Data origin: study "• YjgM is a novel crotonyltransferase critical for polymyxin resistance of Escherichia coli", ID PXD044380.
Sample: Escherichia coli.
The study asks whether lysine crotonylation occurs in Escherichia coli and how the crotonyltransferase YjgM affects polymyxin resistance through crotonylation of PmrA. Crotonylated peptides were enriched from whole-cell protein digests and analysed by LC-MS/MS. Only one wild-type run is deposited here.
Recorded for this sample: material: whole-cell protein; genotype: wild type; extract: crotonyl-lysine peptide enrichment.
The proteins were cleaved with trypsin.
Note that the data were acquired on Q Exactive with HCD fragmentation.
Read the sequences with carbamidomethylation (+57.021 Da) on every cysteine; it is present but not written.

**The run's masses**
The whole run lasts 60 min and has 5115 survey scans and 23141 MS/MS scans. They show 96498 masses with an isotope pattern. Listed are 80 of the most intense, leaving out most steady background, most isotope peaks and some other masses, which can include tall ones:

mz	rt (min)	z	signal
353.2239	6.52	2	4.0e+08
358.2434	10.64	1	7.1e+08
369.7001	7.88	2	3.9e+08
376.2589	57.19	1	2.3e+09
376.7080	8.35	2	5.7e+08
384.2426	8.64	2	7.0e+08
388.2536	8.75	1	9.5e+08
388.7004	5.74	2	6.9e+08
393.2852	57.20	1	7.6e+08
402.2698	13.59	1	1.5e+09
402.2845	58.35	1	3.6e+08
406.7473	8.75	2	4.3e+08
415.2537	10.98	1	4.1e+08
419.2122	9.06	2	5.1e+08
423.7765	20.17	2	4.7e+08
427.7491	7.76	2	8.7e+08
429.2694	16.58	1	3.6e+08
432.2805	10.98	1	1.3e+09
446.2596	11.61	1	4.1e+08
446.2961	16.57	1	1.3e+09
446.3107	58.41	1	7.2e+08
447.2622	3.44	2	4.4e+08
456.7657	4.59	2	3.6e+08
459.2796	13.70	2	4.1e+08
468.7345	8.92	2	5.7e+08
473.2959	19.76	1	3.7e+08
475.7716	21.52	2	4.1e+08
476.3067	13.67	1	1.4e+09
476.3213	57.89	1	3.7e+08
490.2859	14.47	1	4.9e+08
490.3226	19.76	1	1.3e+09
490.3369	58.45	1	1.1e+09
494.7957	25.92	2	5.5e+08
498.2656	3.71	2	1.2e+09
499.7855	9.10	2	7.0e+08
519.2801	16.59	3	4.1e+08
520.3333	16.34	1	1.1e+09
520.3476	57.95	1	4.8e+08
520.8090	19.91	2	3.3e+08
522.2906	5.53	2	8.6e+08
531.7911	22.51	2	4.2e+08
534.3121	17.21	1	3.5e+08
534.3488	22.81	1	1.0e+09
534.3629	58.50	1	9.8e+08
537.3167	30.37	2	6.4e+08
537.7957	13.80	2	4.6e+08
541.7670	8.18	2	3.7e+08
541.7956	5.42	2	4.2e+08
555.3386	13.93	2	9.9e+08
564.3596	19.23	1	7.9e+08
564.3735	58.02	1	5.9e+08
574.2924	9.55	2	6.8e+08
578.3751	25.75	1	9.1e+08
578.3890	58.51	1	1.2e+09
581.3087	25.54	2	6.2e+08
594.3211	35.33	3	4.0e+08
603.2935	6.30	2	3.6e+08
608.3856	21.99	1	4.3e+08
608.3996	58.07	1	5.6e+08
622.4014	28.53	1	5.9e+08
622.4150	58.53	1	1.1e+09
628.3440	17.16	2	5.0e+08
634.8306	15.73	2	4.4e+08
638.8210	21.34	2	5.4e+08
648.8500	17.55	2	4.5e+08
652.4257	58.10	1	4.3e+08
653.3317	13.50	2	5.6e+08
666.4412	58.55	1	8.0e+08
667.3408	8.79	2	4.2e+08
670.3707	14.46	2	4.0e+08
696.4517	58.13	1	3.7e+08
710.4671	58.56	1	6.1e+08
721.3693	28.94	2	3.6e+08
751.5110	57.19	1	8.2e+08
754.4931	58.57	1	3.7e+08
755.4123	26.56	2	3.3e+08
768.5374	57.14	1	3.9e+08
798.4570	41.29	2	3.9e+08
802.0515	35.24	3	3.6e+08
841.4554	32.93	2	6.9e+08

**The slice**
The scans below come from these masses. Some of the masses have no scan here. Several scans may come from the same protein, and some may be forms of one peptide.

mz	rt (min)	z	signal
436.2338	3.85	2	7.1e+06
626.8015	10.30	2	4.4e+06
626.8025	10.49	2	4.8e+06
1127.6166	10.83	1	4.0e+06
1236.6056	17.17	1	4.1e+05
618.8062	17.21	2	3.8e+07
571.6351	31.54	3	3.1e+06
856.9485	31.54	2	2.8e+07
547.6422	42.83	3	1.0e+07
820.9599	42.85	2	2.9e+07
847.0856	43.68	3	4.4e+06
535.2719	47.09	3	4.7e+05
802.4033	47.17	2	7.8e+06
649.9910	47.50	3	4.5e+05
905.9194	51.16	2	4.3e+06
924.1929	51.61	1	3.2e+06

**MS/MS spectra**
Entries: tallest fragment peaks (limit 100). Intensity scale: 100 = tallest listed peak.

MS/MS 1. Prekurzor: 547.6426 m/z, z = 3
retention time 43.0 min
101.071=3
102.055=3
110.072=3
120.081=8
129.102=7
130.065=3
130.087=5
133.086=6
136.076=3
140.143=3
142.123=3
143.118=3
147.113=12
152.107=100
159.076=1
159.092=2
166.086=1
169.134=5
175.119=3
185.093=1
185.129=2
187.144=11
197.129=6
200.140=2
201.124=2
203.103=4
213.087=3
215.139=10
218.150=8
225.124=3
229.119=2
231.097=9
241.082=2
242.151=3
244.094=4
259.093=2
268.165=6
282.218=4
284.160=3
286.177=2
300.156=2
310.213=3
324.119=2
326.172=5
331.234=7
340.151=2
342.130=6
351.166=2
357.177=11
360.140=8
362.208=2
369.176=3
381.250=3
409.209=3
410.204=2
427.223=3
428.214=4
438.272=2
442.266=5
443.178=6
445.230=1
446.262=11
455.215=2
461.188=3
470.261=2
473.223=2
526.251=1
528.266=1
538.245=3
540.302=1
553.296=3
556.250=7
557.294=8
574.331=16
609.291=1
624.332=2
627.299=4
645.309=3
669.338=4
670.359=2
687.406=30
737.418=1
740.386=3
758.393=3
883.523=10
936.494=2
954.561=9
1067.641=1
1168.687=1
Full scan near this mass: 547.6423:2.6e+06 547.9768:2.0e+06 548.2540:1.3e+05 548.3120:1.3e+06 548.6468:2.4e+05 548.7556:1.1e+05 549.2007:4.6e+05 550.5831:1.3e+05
Possible identities:
- ITEETLAK(+68.03)LQDLAK (0.99)
Labelled peaks: 101.071 (Imm-Q), 102.055 (Imm-E), 129.102 (y1-H2O), 130.087 (y1-NH3), 147.113 (y1), 187.144 (a2), 197.129 (b2-H2O), 200.140 (y2-H2O), 201.124 (y2-NH3), 215.139 (b2), 218.150 (y2), 268.165 (int TLA-H2O), 286.177 (int TLA), 300.156 (int DLA), 326.172 (b3-H2O), 331.234 (y3), 342.130 (int TEE-H2O), 357.177 (int LQD), 360.140 (int TEE), 381.250 (int LAK(+68.03)), 428.214 (int QDLA), 438.272 (int K(+68.03)LQ), 442.266 (y7 2+), 445.230 (a4), 446.262 (y4), 455.215 (b4-H2O), 461.188 (int TEET), 470.261 (int LQDL), 473.223 (b4), 553.296 (int K(+68.03)LQD), 557.294 (y5-NH3), 687.406 (y6), 740.386 (b7-H2O), 758.393 (b7), 883.523 (y7), 954.561 (y8), 1067.641 (y9), 1168.687 (y10)

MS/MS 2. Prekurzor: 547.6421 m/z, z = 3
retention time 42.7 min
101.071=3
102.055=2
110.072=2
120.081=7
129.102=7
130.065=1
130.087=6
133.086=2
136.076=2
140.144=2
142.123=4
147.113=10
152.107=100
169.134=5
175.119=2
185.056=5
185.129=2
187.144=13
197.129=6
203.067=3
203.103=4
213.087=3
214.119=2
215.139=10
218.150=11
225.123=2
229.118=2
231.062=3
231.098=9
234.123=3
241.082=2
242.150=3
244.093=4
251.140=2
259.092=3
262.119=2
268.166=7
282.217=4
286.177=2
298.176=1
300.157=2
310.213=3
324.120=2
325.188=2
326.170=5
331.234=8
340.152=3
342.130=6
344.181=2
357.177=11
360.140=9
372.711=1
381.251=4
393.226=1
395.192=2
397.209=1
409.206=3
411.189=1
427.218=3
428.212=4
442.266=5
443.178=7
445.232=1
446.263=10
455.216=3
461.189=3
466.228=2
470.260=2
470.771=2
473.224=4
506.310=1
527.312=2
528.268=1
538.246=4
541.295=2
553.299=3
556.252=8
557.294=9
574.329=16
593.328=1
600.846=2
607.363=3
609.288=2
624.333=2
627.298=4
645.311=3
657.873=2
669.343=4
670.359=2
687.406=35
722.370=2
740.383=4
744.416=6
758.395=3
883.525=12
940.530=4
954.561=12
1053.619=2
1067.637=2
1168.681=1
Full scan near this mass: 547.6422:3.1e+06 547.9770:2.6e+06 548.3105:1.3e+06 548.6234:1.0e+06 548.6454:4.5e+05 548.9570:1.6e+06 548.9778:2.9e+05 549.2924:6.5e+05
Same precursor as scan 1 and at about the same time. Shared peaks include scan 1's y2, y3, y4, y6, y7, y7 2+, y8 and y9.
Possible identities:
- ITEETLAK(+68.03)LQDLAK (0.99)
Labelled peaks: 101.071 (Imm-Q), 102.055 (Imm-E), 129.102 (y1-H2O), 130.087 (y1-NH3), 147.113 (y1), 187.144 (a2), 197.129 (b2-H2O), 215.139 (b2), 218.150 (y2), 268.166 (int TLA-H2O), 286.177 (int TLA), 300.157 (int DLA), 326.170 (b3-H2O), 331.234 (y3), 342.130 (int TEE-H2O), 344.181 (b3), 357.177 (int LQD), 360.140 (int TEE), 381.251 (int LAK(+68.03)), 428.212 (int QDLA), 442.266 (y7 2+), 445.232 (a4), 446.263 (y4), 455.216 (b4-H2O), 461.189 (int TEET), 470.260 (int LQDL), 473.224 (b4), 553.299 (int K(+68.03)LQD), 557.294 (y5-NH3), 669.343 (b6-H2O), 687.406 (y6), 740.383 (b7-H2O), 758.395 (b7), 883.525 (y7), 954.561 (y8), 1067.637 (y9)

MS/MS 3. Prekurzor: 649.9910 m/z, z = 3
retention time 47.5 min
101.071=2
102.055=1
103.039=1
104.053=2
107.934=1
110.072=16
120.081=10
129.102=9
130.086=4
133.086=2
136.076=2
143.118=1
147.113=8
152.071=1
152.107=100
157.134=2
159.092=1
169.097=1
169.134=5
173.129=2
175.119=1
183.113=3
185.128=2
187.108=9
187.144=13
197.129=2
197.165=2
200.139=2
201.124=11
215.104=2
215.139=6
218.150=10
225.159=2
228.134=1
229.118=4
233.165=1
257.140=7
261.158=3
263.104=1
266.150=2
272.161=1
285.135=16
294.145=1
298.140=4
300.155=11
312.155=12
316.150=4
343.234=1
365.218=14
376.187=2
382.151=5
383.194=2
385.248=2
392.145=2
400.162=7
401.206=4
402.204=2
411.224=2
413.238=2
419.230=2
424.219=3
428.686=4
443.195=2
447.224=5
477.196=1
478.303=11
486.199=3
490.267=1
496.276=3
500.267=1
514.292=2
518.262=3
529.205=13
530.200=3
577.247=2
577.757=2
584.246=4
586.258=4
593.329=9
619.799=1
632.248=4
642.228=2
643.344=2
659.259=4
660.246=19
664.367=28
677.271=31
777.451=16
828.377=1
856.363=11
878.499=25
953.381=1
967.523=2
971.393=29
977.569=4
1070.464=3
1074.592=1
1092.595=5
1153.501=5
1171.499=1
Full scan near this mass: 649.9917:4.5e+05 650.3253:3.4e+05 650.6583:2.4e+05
Possible identities:
- HFDEMK(+68.03)DVTIADLFAK (0.99)
Labelled peaks: 102.055 (Imm-E), 104.053 (Imm-M), 110.072 (Imm-H), 120.081 (Imm-F), 129.102 (y1-H2O), 130.086 (y1-NH3), 147.113 (y1), 157.134 (int IA-CO), 183.113 (y3 2+), 185.128 (int IA), 187.108 (int DV-CO), 187.144 (int TI-CO), 197.129 (int TI-H2O), 200.139 (y2-H2O), 201.124 (y2-NH3), 215.104 (int DV), 215.139 (int TI), 218.150 (y2), 229.118 (int DL), 233.165 (int LF-CO), 257.140 (a2), 261.158 (int LF), 263.104 (int FD), 285.135 (b2), 298.140 (int DVT-H2O), 300.155 (int IAD), 312.155 (int K(+68.03)D), 316.150 (int DVT), 365.218 (y3), 376.187 (int DLF), 382.151 (b3-H2O), 392.145 (int FDE), 400.162 (b3), 401.206 (int TIAD), 411.224 (int K(+68.03)DV), 413.238 (int IADL), 428.686 (b6 2+), 443.195 (int MK(+68.03)D), 447.224 (int ADLF), 477.196 (b7-H2O 2+), 478.303 (y4), 486.199 (b7 2+), 529.205 (b4), 577.247 (b9-H2O 2+), 586.258 (b9 2+), 593.329 (y5), 632.248 (a5), 642.228 (b5-H2O), 660.246 (b5), 664.367 (y6), 777.451 (y7), 828.377 (a6), 856.363 (b6), 878.499 (y8), 953.381 (b7-H2O), 971.393 (b7), 977.569 (y9), 1070.464 (b8), 1074.592 (y10-H2O), 1092.595 (y10), 1153.501 (b9-H2O), 1171.499 (b9)

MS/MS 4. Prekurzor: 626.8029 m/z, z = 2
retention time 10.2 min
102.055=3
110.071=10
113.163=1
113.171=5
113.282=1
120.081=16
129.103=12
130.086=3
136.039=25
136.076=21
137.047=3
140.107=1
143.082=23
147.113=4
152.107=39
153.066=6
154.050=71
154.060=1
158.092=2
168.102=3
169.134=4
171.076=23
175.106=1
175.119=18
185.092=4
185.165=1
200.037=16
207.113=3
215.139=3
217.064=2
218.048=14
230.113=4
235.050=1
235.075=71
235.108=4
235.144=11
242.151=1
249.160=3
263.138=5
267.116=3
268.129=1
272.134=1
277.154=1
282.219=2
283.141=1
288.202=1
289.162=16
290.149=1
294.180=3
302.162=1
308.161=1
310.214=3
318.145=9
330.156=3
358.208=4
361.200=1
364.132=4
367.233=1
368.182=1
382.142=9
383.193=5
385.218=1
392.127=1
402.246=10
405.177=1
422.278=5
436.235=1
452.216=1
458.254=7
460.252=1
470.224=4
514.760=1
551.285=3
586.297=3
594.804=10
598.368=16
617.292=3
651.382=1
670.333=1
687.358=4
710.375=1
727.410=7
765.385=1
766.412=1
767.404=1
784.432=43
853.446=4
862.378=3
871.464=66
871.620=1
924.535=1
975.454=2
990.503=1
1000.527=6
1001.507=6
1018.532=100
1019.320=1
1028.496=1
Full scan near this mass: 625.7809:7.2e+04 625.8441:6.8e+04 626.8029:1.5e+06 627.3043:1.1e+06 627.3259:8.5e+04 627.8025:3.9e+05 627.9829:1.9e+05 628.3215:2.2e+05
Possible identities:
- SM(+15.99)FSGEK(+68.03)INR (0.99)
Labelled peaks: 102.055 (Imm-E), 120.081 (Imm-F), 158.092 (y1-NH3), 171.076 (b2-CH4SO), 175.119 (y1), 207.113 (int FS-CO), 217.064 (b2-H2O), 235.075 (b2), 235.108 (int FS), 272.134 (y2-NH3), 282.219 (int K(+68.03)I-CO), 289.162 (y2), 310.214 (int K(+68.03)I), 318.145 (b3-CH4SO), 364.132 (b3-H2O), 382.142 (b3), 383.193 (int GEK(+68.03)), 385.218 (y3-NH3), 402.246 (y3), 405.177 (b4-CH4SO), 436.235 (y7 2+), 470.224 (int SGEK(+68.03)), 594.804 (p-CH4SO 2+), 598.368 (y4), 727.410 (y5), 767.404 (y6-NH3), 784.432 (y6), 853.446 (y7-H2O), 871.464 (y7), 1000.527 (y8-H2O), 1001.507 (y8-NH3), 1018.532 (y8)

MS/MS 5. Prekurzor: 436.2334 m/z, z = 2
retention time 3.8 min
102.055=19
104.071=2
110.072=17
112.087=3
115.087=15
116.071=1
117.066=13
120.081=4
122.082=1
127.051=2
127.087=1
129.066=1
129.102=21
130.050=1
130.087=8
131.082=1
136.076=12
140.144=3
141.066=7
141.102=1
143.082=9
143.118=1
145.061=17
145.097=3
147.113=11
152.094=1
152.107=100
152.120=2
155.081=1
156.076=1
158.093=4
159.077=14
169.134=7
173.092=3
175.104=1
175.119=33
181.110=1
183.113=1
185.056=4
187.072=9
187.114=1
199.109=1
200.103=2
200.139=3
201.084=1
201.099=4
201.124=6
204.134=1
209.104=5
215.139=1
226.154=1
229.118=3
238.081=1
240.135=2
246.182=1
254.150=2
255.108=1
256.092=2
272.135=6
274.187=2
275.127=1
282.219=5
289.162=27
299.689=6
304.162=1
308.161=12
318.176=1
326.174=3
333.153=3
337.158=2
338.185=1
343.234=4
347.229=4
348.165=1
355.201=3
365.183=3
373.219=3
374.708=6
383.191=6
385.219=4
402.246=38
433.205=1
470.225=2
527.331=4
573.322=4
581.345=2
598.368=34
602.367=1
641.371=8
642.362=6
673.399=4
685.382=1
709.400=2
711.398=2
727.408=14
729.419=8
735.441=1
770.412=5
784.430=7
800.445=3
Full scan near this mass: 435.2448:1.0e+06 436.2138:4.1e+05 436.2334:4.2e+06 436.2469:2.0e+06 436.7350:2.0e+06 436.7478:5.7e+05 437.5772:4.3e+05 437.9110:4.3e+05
Against scan 4, the neutral mass is about 381.14 Da lighter. The peaks in common include that scan's y1, y2, y3, y4, y5 and y6.
Possible identities:
- SGEK(+68.03)INR (0.90)
Labelled peaks: 102.055 (Imm-E), 112.087 (Imm-R-NH3), 117.066 (a2), 127.051 (b2-H2O), 145.061 (b2), 158.093 (y1-NH3), 175.119 (y1), 256.092 (b3-H2O), 272.135 (y2-NH3), 289.162 (y2), 299.689 (y4 2+), 355.201 (y5-H2O 2+), 365.183 (int GEK(+68.03)-H2O), 383.191 (int GEK(+68.03)), 385.219 (y3-NH3), 402.246 (y3), 470.225 (b4), 581.345 (y4-NH3), 598.368 (y4), 709.400 (y5-H2O), 727.408 (y5), 784.430 (y6)

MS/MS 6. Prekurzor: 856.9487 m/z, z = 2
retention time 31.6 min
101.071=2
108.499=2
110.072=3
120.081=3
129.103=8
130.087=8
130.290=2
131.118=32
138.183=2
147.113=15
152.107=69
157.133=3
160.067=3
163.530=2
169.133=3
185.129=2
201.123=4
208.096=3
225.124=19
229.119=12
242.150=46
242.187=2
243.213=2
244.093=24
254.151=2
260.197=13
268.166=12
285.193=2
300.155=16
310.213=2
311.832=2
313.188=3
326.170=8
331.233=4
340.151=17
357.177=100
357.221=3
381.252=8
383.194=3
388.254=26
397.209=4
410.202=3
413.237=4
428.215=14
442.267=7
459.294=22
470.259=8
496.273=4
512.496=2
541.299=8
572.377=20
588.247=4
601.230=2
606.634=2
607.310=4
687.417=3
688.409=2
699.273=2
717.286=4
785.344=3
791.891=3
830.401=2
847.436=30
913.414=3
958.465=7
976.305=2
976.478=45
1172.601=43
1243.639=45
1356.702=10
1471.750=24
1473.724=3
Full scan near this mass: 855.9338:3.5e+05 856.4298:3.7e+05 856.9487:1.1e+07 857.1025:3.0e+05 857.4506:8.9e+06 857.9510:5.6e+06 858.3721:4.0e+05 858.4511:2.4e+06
Possible identities:
- LQDLAK(+68.03)ECDLAGAIK (0.99)
Labelled peaks: 101.071 (Imm-Q), 129.103 (y1-H2O), 130.087 (y1-NH3), 147.113 (y1), 157.133 (int LA-CO), 185.129 (int LA), 201.123 (int DL-CO), 225.124 (b2-NH3), 229.119 (int DL), 242.150 (b2), 242.187 (y2-H2O), 244.093 (int QD), 260.197 (y2), 268.166 (int AK(+68.03)), 300.155 (int DLA), 313.188 (int LAGA), 326.170 (int K(+68.03)E), 331.233 (y3), 340.151 (b3-NH3), 357.177 (b3), 381.252 (int LAK(+68.03)), 388.254 (y4), 397.209 (int AK(+68.03)E), 428.215 (int QDLA), 442.267 (y5-NH3), 459.294 (y5), 470.259 (b4), 496.273 (int DLAK(+68.03)), 541.299 (b5), 572.377 (y6), 601.230 (int K(+68.03)ECD), 791.891 (y14-NH3 2+), 830.401 (y8-NH3), 847.436 (y8), 958.465 (y9-H2O), 976.478 (y9), 1172.601 (y10), 1243.639 (y11), 1471.750 (y13)

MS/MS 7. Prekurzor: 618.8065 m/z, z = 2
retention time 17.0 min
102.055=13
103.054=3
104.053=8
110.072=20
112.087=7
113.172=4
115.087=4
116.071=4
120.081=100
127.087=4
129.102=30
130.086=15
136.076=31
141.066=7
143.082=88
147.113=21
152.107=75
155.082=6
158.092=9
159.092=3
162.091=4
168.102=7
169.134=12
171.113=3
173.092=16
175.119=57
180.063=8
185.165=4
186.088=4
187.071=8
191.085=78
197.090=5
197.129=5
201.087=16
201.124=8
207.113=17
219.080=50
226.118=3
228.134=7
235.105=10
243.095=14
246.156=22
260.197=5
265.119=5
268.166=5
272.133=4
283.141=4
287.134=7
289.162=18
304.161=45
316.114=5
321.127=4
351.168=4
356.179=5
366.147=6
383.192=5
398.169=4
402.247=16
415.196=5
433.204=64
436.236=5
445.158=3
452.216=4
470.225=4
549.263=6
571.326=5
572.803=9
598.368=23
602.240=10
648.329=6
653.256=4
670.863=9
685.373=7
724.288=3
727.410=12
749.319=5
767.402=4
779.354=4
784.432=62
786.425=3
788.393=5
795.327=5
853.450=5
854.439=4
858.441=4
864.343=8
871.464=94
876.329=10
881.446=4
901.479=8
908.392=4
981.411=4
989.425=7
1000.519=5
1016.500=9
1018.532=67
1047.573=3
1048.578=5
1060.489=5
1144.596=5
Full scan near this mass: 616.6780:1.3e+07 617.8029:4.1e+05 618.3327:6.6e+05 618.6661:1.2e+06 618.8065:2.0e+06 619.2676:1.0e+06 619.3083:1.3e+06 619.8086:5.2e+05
Relative to scan 4, the neutral mass is about 15.99 Da lighter. Shared peaks include scan 4's y2, y3, y4, y5, y6, y7, y7 2+ and y8. Moved by the same mass: scan 4's b2 to 219.080, b3 to 366.147.
Possible identities:
- SMFSGEK(+68.03)INR (0.99)
Labelled peaks: 102.055 (Imm-E), 104.053 (Imm-M), 112.087 (Imm-R-NH3), 120.081 (Imm-F), 158.092 (y1-NH3), 175.119 (y1), 187.071 (int GE), 191.085 (a2), 219.080 (b2), 228.134 (int IN), 272.133 (y2-NH3), 289.162 (y2), 366.147 (b3), 383.192 (int GEK(+68.03)), 402.247 (y3), 436.236 (y7 2+), 470.225 (int SGEK(+68.03)), 598.368 (y4), 727.410 (y5), 767.402 (y6-NH3), 784.432 (y6), 853.450 (y7-H2O), 854.439 (y7-NH3), 871.464 (y7), 1000.519 (y8-H2O), 1018.532 (y8)

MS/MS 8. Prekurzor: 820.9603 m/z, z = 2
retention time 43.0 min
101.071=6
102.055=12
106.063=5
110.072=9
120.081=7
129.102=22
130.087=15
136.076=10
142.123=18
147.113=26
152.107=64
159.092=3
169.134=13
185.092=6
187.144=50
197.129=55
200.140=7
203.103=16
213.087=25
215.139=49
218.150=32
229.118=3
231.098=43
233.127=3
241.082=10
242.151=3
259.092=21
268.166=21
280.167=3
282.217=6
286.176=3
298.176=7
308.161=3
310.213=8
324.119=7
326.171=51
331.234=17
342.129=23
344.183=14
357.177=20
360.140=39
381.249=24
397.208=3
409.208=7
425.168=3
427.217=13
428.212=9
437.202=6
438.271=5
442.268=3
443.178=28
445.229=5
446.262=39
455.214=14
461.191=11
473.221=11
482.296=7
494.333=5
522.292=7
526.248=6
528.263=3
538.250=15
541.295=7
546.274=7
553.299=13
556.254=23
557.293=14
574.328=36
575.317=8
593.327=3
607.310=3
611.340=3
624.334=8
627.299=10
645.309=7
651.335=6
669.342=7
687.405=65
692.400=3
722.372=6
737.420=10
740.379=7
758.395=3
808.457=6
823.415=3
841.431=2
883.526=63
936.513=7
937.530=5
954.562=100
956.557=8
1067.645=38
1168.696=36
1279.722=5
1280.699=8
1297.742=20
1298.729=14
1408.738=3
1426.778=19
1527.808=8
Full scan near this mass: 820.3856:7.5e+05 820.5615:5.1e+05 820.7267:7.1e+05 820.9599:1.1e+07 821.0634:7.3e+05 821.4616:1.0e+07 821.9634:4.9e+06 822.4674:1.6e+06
The same neutral mass as scan 1, in a different charge state and at about the same time. Shared peaks include that scan's y3, y4, y6, y7, y7 2+, y8, y9 and y10.
Possible identities:
- ITEETLAK(+68.03)LQDLAK (0.99)
Labelled peaks: 101.071 (Imm-Q), 102.055 (Imm-E), 129.102 (y1-H2O), 130.087 (y1-NH3), 147.113 (y1), 187.144 (a2), 197.129 (b2-H2O), 200.140 (y2-H2O), 203.103 (int TE-CO), 213.087 (int TE-H2O), 215.139 (b2), 218.150 (y2), 229.118 (int DL), 231.098 (int TE), 241.082 (int EE-H2O), 242.151 (int LQ), 259.092 (int EE), 268.166 (int AK(+68.03)), 282.217 (int K(+68.03)L-CO), 286.176 (int TLA), 310.213 (int K(+68.03)L), 326.171 (b3-H2O), 331.234 (y3), 342.129 (int TEE-H2O), 344.183 (b3), 357.177 (int LQD), 360.140 (int TEE), 381.249 (int LAK(+68.03)), 428.212 (int QDLA), 438.271 (int K(+68.03)LQ), 442.268 (y7 2+), 445.229 (a4), 446.262 (y4), 455.214 (b4-H2O), 461.191 (int TEET), 473.221 (b4), 482.296 (int TLAK(+68.03)), 494.333 (int LAK(+68.03)L), 553.299 (int K(+68.03)LQD), 557.293 (y5-NH3), 669.342 (b6-H2O), 687.405 (y6), 740.379 (b7-H2O), 758.395 (b7), 883.526 (y7), 936.513 (b8-H2O), 937.530 (y8-NH3), 954.562 (y8), 1067.645 (y9), 1168.696 (y10), 1279.722 (y11-H2O), 1280.699 (y11-NH3), 1297.742 (y11), 1426.778 (y12)

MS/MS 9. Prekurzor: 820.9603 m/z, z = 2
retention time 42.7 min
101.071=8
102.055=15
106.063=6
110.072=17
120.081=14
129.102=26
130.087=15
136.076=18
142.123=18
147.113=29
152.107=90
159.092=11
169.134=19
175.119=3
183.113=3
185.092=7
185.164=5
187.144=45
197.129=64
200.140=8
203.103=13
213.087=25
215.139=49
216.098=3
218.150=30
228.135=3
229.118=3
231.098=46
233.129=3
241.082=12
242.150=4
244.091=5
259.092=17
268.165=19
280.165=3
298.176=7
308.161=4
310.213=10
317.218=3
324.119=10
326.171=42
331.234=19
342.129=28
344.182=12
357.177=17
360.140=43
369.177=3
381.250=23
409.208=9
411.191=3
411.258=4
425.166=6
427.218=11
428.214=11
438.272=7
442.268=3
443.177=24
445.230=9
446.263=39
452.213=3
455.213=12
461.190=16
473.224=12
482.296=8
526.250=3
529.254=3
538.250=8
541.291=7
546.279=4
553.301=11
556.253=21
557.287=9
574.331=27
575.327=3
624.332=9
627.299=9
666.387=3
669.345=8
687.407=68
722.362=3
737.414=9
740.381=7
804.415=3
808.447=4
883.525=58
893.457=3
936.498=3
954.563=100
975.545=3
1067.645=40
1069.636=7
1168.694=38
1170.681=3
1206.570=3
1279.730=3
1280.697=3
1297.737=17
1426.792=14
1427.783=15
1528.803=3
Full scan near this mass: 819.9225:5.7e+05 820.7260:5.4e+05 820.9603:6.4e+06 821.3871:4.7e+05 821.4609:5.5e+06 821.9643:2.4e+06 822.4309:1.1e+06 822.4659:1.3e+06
Same precursor as scan 8 and at about the same time. Shared peaks include that scan's y6, y7, y7 2+, y8, y9, y10, y11 and y12.
Possible identities:
- ITEETLAK(+68.03)LQDLAK (0.99)
Labelled peaks: 101.071 (Imm-Q), 102.055 (Imm-E), 129.102 (y1-H2O), 130.087 (y1-NH3), 147.113 (y1), 187.144 (a2), 197.129 (b2-H2O), 200.140 (y2-H2O), 203.103 (int TE-CO), 213.087 (int TE-H2O), 215.139 (b2), 216.098 (int QD-CO), 218.150 (y2), 229.118 (int DL), 231.098 (int TE), 241.082 (int EE-H2O), 242.150 (int LQ), 244.091 (int QD), 259.092 (int EE), 268.165 (int AK(+68.03)), 310.213 (int K(+68.03)L), 326.171 (b3-H2O), 331.234 (y3), 342.129 (int TEE-H2O), 344.182 (b3), 357.177 (int LQD), 360.140 (int TEE), 381.250 (int LAK(+68.03)), 428.214 (int QDLA), 438.272 (int K(+68.03)LQ), 442.268 (y7 2+), 445.230 (a4), 446.263 (y4), 455.213 (b4-H2O), 461.190 (int TEET), 473.224 (b4), 482.296 (int TLAK(+68.03)), 553.301 (int K(+68.03)LQD), 669.345 (b6-H2O), 687.407 (y6), 740.381 (b7-H2O), 883.525 (y7), 936.498 (b8-H2O), 954.563 (y8), 1067.645 (y9), 1168.694 (y10), 1279.730 (y11-H2O), 1297.737 (y11), 1426.792 (y12), 1427.783 (y12 13C)

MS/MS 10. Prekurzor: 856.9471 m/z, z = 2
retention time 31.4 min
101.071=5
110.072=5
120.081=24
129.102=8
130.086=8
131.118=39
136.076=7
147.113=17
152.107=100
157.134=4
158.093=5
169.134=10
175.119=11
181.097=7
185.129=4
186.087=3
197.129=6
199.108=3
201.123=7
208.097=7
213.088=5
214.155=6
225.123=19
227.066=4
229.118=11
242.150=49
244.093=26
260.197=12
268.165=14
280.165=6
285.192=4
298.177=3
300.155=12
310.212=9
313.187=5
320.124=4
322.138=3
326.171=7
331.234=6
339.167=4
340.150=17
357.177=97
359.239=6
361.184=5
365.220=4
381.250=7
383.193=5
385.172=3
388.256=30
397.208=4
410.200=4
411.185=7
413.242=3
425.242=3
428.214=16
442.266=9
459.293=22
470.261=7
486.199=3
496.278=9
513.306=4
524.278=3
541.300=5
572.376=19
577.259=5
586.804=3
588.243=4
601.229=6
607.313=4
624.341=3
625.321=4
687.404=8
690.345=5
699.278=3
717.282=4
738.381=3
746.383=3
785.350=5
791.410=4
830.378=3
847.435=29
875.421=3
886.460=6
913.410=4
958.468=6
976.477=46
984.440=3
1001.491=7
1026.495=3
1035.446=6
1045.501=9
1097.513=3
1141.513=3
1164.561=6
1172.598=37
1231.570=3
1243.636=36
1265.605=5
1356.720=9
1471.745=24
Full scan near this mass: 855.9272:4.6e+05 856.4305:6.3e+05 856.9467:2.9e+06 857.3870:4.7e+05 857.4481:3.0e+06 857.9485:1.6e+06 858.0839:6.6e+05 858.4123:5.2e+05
Same precursor as scan 6 and at about the same time. Shared peaks include that scan's y4, y5, y6, y8, y9, y10, y11 and y13.
Possible identities:
- LQDLAK(+68.03)ECDLAGAIK (0.99)
Labelled peaks: 101.071 (Imm-Q), 129.102 (y1-H2O), 130.086 (y1-NH3), 147.113 (y1), 157.134 (int LA-CO), 185.129 (int LA), 201.123 (int DL-CO), 214.155 (a2), 225.123 (b2-NH3), 229.118 (int DL), 242.150 (b2), 244.093 (int QD), 260.197 (y2), 268.165 (int AK(+68.03)), 298.177 (int K(+68.03)E-CO), 300.155 (int DLA), 313.187 (int LAGA), 326.171 (int K(+68.03)E), 331.234 (y3), 339.167 (b3-H2O), 340.150 (b3-NH3), 357.177 (b3), 381.250 (int LAK(+68.03)), 388.256 (y4), 397.208 (int AK(+68.03)E), 428.214 (int QDLA), 442.266 (y5-NH3), 459.293 (y5), 470.261 (b4), 486.199 (int K(+68.03)EC), 496.278 (int DLAK(+68.03)), 513.306 (a5), 541.300 (b5), 572.376 (y6), 586.804 (y10 2+), 601.229 (int K(+68.03)ECD), 687.404 (y7), 847.435 (y8), 958.468 (y9-H2O), 976.477 (y9), 1026.495 (b8), 1141.513 (b9), 1172.598 (y10), 1243.636 (y11), 1356.720 (y12), 1471.745 (y13)

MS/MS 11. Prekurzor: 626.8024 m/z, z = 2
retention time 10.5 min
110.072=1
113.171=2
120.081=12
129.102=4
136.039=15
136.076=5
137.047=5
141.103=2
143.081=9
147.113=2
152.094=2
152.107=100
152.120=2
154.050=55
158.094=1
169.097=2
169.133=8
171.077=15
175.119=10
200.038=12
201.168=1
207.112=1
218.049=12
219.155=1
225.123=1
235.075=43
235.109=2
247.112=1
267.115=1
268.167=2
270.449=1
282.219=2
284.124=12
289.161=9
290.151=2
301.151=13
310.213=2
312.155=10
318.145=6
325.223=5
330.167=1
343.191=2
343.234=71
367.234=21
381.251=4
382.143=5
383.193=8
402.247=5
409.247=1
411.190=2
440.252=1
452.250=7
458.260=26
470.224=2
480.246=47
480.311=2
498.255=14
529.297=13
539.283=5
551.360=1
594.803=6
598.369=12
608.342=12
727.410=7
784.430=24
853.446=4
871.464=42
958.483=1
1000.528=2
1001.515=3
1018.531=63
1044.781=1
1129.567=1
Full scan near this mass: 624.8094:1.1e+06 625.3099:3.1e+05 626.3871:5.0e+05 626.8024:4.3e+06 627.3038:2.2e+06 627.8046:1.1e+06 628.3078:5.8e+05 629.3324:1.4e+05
The same precursor as scan 4 and at about the same time. Recurring here: that scan's y1, y2, y3, y4, y5, y6, y7 and y8.
Possible identities:
- SM(+15.99)FSGEK(+68.03)INR (0.99)
Labelled peaks: 120.081 (Imm-F), 158.094 (y1-NH3), 171.077 (b2-CH4SO), 175.119 (y1), 235.075 (b2), 289.161 (y2), 318.145 (b3-CH4SO), 382.143 (b3), 383.193 (int GEK(+68.03)), 402.247 (y3), 470.224 (int SGEK(+68.03)), 594.803 (p-CH4SO 2+), 598.369 (y4), 727.410 (y5), 784.430 (y6), 853.446 (y7-H2O), 871.464 (y7), 1000.528 (y8-H2O), 1018.531 (y8)

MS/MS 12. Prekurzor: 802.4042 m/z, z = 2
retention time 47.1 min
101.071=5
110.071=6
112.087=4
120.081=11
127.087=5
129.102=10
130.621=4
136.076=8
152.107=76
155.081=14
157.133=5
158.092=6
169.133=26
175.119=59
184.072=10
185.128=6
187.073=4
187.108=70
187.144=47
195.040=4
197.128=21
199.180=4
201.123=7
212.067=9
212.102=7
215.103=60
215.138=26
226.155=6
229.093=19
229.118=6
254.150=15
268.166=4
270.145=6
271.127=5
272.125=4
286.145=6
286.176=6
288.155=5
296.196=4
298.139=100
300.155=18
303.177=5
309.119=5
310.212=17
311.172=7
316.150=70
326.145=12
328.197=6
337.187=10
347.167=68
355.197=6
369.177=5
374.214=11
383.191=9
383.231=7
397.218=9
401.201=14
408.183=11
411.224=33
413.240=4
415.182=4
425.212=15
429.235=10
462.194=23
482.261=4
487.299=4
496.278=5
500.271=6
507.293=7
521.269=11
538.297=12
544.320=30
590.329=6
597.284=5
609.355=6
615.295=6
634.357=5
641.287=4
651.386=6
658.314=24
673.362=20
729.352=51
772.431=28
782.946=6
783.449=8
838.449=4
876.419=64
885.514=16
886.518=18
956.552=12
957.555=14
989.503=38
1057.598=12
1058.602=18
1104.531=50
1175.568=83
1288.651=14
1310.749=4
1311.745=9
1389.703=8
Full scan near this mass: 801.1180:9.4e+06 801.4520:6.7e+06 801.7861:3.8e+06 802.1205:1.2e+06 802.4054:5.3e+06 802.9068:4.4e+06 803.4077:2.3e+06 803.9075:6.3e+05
Possible identities:
- DVTIADLFAK(+68.03)DGDR (0.99)
Labelled peaks: 112.087 (Imm-R-NH3), 120.081 (Imm-F), 157.133 (int IA-CO), 158.092 (y1-NH3), 175.119 (y1), 185.128 (int IA), 187.073 (int AD), 187.108 (a2), 187.144 (int TI-CO), 197.128 (int TI-H2O), 201.123 (int VT), 215.103 (b2), 215.138 (int TI), 229.118 (int DL), 268.166 (int AK(+68.03)), 286.176 (int TIA), 288.155 (a3), 298.139 (b3-H2O), 300.155 (int IAD), 316.150 (b3), 347.167 (y3), 369.177 (int K(+68.03)DG), 383.191 (int AK(+68.03)D), 401.201 (int TIAD), 411.224 (b4-H2O), 413.240 (int IADL), 429.235 (b4), 462.194 (y4), 482.261 (b5-H2O), 500.271 (b5), 597.284 (b6-H2O), 615.295 (b6), 641.287 (y5-NH3), 658.314 (y5), 729.352 (y6), 876.419 (y7), 989.503 (y8), 1104.531 (y9), 1175.568 (y10), 1288.651 (y11), 1389.703 (y12)

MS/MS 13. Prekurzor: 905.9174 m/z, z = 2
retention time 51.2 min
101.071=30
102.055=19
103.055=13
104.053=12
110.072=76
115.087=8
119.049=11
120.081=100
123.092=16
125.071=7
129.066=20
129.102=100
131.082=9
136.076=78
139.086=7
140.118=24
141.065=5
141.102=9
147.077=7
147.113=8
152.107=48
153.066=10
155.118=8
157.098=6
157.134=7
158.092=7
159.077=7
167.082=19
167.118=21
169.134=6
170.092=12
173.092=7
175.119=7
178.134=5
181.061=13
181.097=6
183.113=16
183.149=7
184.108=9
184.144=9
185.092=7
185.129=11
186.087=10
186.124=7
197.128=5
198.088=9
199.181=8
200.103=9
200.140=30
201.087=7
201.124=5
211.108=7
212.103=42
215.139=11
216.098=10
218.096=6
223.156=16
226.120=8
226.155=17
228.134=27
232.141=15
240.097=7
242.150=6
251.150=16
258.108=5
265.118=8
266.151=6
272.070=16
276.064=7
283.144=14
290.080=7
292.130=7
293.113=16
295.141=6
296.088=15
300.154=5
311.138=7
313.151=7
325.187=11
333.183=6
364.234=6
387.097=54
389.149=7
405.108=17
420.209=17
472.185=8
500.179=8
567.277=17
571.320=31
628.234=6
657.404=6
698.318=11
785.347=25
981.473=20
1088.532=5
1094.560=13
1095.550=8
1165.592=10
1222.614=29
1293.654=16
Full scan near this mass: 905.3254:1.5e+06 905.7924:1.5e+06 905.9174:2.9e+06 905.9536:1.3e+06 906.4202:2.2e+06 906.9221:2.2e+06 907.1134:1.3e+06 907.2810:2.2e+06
Possible identities:
- ECDLAGAIK(+68.03)SMFSGEK (0.99)
Labelled peaks: 102.055 (a1), 104.053 (Imm-M), 120.081 (Imm-F), 129.102 (y1-H2O), 147.113 (y1), 200.103 (int AGA), 242.150 (int LAG), 272.070 (b2-H2O), 290.080 (b2), 292.130 (int FSG), 300.154 (int DLA), 387.097 (b3-H2O), 389.149 (int CDL), 405.108 (b3), 420.209 (y4), 500.179 (b4-H2O), 567.277 (y5), 628.234 (b6-H2O), 698.318 (y6), 785.347 (y7), 981.473 (y8), 1094.560 (y9), 1165.592 (y10), 1222.614 (y11), 1293.654 (y12)

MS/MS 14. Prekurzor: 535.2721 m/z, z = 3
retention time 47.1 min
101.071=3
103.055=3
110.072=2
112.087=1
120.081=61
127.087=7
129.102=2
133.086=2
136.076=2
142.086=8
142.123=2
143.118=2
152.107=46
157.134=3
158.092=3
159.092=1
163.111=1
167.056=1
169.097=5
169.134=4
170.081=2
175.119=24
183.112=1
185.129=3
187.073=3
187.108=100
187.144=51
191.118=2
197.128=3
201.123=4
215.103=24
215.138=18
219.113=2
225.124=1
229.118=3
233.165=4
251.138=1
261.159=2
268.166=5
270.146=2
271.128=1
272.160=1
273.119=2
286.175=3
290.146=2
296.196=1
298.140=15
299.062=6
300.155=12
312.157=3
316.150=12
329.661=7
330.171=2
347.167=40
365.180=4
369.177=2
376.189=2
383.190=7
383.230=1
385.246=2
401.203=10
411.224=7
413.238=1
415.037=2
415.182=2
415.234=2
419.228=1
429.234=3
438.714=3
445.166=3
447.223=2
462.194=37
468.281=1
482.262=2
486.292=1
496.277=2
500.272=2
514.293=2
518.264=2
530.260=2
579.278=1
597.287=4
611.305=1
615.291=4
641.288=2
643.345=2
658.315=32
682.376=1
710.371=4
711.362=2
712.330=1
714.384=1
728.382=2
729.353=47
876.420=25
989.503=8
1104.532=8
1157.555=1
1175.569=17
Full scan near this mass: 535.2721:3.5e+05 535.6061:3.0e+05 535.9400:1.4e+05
The same neutral mass as scan 12, at another charge and at about the same time. Shared peaks include scan 12's y3, y4, y5, y6, y7, y8, y9 and y10.
Possible identities:
- DVTIADLFAK(+68.03)DGDR (0.99)
Labelled peaks: 112.087 (Imm-R-NH3), 120.081 (Imm-F), 157.134 (int IA-CO), 158.092 (y1-NH3), 175.119 (y1), 183.112 (int VT-H2O), 185.129 (int IA), 187.108 (a2), 187.144 (int TI-CO), 191.118 (int FA-CO), 197.128 (int TI-H2O), 201.123 (int VT), 215.103 (b2), 215.138 (int TI), 219.113 (int FA), 229.118 (int DL), 233.165 (int LF-CO), 261.159 (int LF), 268.166 (int AK(+68.03)), 273.119 (y2-NH3), 286.175 (int TIA), 290.146 (y2), 298.140 (b3-H2O), 300.155 (int IAD), 312.157 (int K(+68.03)D), 316.150 (b3), 329.661 (y5 2+), 347.167 (y3), 365.180 (y6 2+), 369.177 (int K(+68.03)DG), 376.189 (int DLF), 383.190 (int AK(+68.03)D), 385.246 (int VTIA), 401.203 (int TIAD), 411.224 (b4-H2O), 413.238 (int IADL), 415.234 (int FAK(+68.03)), 429.234 (b4), 438.714 (y7 2+), 445.166 (y4-NH3), 447.223 (int ADLF), 462.194 (y4), 482.262 (b5-H2O), 500.272 (b5), 530.260 (int FAK(+68.03)D), 579.278 (y10-H2O 2+), 597.287 (b6-H2O), 641.288 (y5-NH3), 658.315 (y5), 710.371 (b7-H2O), 712.330 (y6-NH3), 728.382 (b7), 729.353 (y6), 876.420 (y7), 989.503 (y8), 1104.532 (y9), 1157.555 (y10-H2O), 1175.569 (y10)

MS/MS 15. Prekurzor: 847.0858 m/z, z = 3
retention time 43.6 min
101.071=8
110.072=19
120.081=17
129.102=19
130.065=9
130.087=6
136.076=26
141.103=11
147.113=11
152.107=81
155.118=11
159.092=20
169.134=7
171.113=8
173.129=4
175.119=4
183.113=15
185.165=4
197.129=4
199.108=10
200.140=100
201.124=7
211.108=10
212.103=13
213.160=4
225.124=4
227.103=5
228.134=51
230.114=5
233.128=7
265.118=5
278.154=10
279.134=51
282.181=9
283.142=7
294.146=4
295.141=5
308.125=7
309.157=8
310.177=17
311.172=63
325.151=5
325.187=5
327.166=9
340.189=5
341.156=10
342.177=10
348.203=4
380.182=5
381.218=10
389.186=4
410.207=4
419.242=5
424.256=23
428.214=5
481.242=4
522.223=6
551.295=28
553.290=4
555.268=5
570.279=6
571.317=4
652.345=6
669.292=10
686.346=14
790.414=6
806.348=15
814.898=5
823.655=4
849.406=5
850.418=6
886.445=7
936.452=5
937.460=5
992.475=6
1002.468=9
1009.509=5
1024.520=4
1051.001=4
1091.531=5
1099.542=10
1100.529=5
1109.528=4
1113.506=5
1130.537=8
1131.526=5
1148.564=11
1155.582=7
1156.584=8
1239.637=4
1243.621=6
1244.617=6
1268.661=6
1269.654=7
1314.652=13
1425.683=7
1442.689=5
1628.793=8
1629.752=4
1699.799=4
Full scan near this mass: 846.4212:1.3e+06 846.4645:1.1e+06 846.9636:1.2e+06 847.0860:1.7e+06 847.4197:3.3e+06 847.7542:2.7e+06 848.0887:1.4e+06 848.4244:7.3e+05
Possible identities:
- NINPTQTAAWQALQK(+68.03)HFDEMK (0.99)
Labelled peaks: 101.071 (Imm-Q), 110.072 (Imm-H), 120.081 (Imm-F), 129.102 (y1-H2O), 130.087 (y1-NH3), 147.113 (y1), 159.092 (Imm-W), 200.140 (a2), 211.108 (b2-NH3), 228.134 (b2), 278.154 (y2), 309.157 (int PTQ-H2O), 325.151 (b3-NH3), 325.187 (int INP), 327.166 (int PTQ), 342.177 (b3), 389.186 (y3-H2O), 428.214 (int PTQT), 522.223 (y4), 669.292 (y5), 806.348 (y6), 814.898 (y12 2+), 850.418 (y13 2+), 936.452 (y15 2+), 1002.468 (y7), 1009.509 (b17 2+), 1051.001 (y17 2+), 1099.542 (y18 2+), 1113.506 (y8-NH3), 1130.537 (y8), 1243.621 (y9), 1244.617 (y9 13C), 1314.652 (y10), 1425.683 (y11-NH3), 1442.689 (y11), 1628.793 (y12)

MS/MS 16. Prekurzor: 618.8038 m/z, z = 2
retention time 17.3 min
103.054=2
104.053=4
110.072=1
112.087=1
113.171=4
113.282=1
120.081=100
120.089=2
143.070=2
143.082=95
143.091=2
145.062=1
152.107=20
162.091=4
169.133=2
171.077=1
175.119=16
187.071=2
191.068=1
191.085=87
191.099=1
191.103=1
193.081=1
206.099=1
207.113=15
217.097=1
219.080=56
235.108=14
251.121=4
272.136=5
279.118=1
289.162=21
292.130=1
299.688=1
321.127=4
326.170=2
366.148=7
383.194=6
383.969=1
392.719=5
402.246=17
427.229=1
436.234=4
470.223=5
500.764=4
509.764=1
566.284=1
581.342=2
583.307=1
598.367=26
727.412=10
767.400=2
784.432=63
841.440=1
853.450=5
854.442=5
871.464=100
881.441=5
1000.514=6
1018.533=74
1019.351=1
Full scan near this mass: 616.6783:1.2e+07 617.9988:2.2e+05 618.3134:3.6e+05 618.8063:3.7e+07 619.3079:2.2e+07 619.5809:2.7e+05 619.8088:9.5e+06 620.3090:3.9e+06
The same precursor as scan 7 and at about the same time. Recurring here: that scan's y2, y3, y4, y5, y6, y7, y7 2+ and y8.
Possible identities:
- SMFSGEK(+68.03)INR (0.99)
Labelled peaks: 104.053 (Imm-M), 112.087 (Imm-R-NH3), 120.081 (Imm-F), 145.062 (int SG), 175.119 (y1), 187.071 (int GE), 191.085 (a2), 207.113 (int FS-CO), 217.097 (int FS-H2O), 219.080 (b2), 235.108 (int FS), 251.121 (int MF-CO), 272.136 (y2-NH3), 279.118 (int MF), 289.162 (y2), 292.130 (int FSG), 326.170 (int EK(+68.03)), 366.148 (b3), 383.194 (int GEK(+68.03)), 392.719 (y6 2+), 402.246 (y3), 427.229 (y7-H2O 2+), 436.234 (y7 2+), 470.223 (int SGEK(+68.03)), 500.764 (y8-H2O 2+), 509.764 (y8 2+), 566.284 (y9-H2O 2+), 581.342 (y4-NH3), 598.367 (y4), 727.412 (y5), 767.400 (y6-NH3), 784.432 (y6), 853.450 (y7-H2O), 854.442 (y7-NH3), 871.464 (y7), 1000.514 (y8-H2O), 1018.533 (y8)

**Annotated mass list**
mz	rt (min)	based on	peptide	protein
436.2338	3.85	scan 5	SGEK(+68.03)INR	pgi
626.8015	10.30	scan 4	SM(+15.99)FSGEK(+68.03)INR	pgi
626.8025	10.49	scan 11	SM(+15.99)FSGEK(+68.03)INR	pgi
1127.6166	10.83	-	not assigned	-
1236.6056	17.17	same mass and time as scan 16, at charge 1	SMFSGEK(+68.03)INR	pgi
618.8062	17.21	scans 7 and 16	SMFSGEK(+68.03)INR	pgi
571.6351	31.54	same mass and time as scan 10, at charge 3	LQDLAK(+68.03)ECDLAGAIK	pgi
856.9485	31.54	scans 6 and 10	LQDLAK(+68.03)ECDLAGAIK	pgi
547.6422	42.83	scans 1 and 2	ITEETLAK(+68.03)LQDLAK	pgi
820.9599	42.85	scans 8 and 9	ITEETLAK(+68.03)LQDLAK	pgi
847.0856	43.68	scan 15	NINPTQTAAWQALQK(+68.03)HFDEMK	pgi
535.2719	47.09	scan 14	DVTIADLFAK(+68.03)DGDR	pgi
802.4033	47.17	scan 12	DVTIADLFAK(+68.03)DGDR	pgi
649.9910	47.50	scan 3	HFDEMK(+68.03)DVTIADLFAK	pgi
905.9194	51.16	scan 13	ECDLAGAIK(+68.03)SMFSGEK	pgi
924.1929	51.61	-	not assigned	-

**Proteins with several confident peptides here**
- Scans 1, 2, 3, 4, 5, 6, 7, 8, 9, 10, 11, 12, 13, 14, 15 and 16: 8 peptides of Glucose-6-phosphate isomerase (pgi, P0A6T2). These scans cover residues 3-37 and 58-90 of its 549 residues.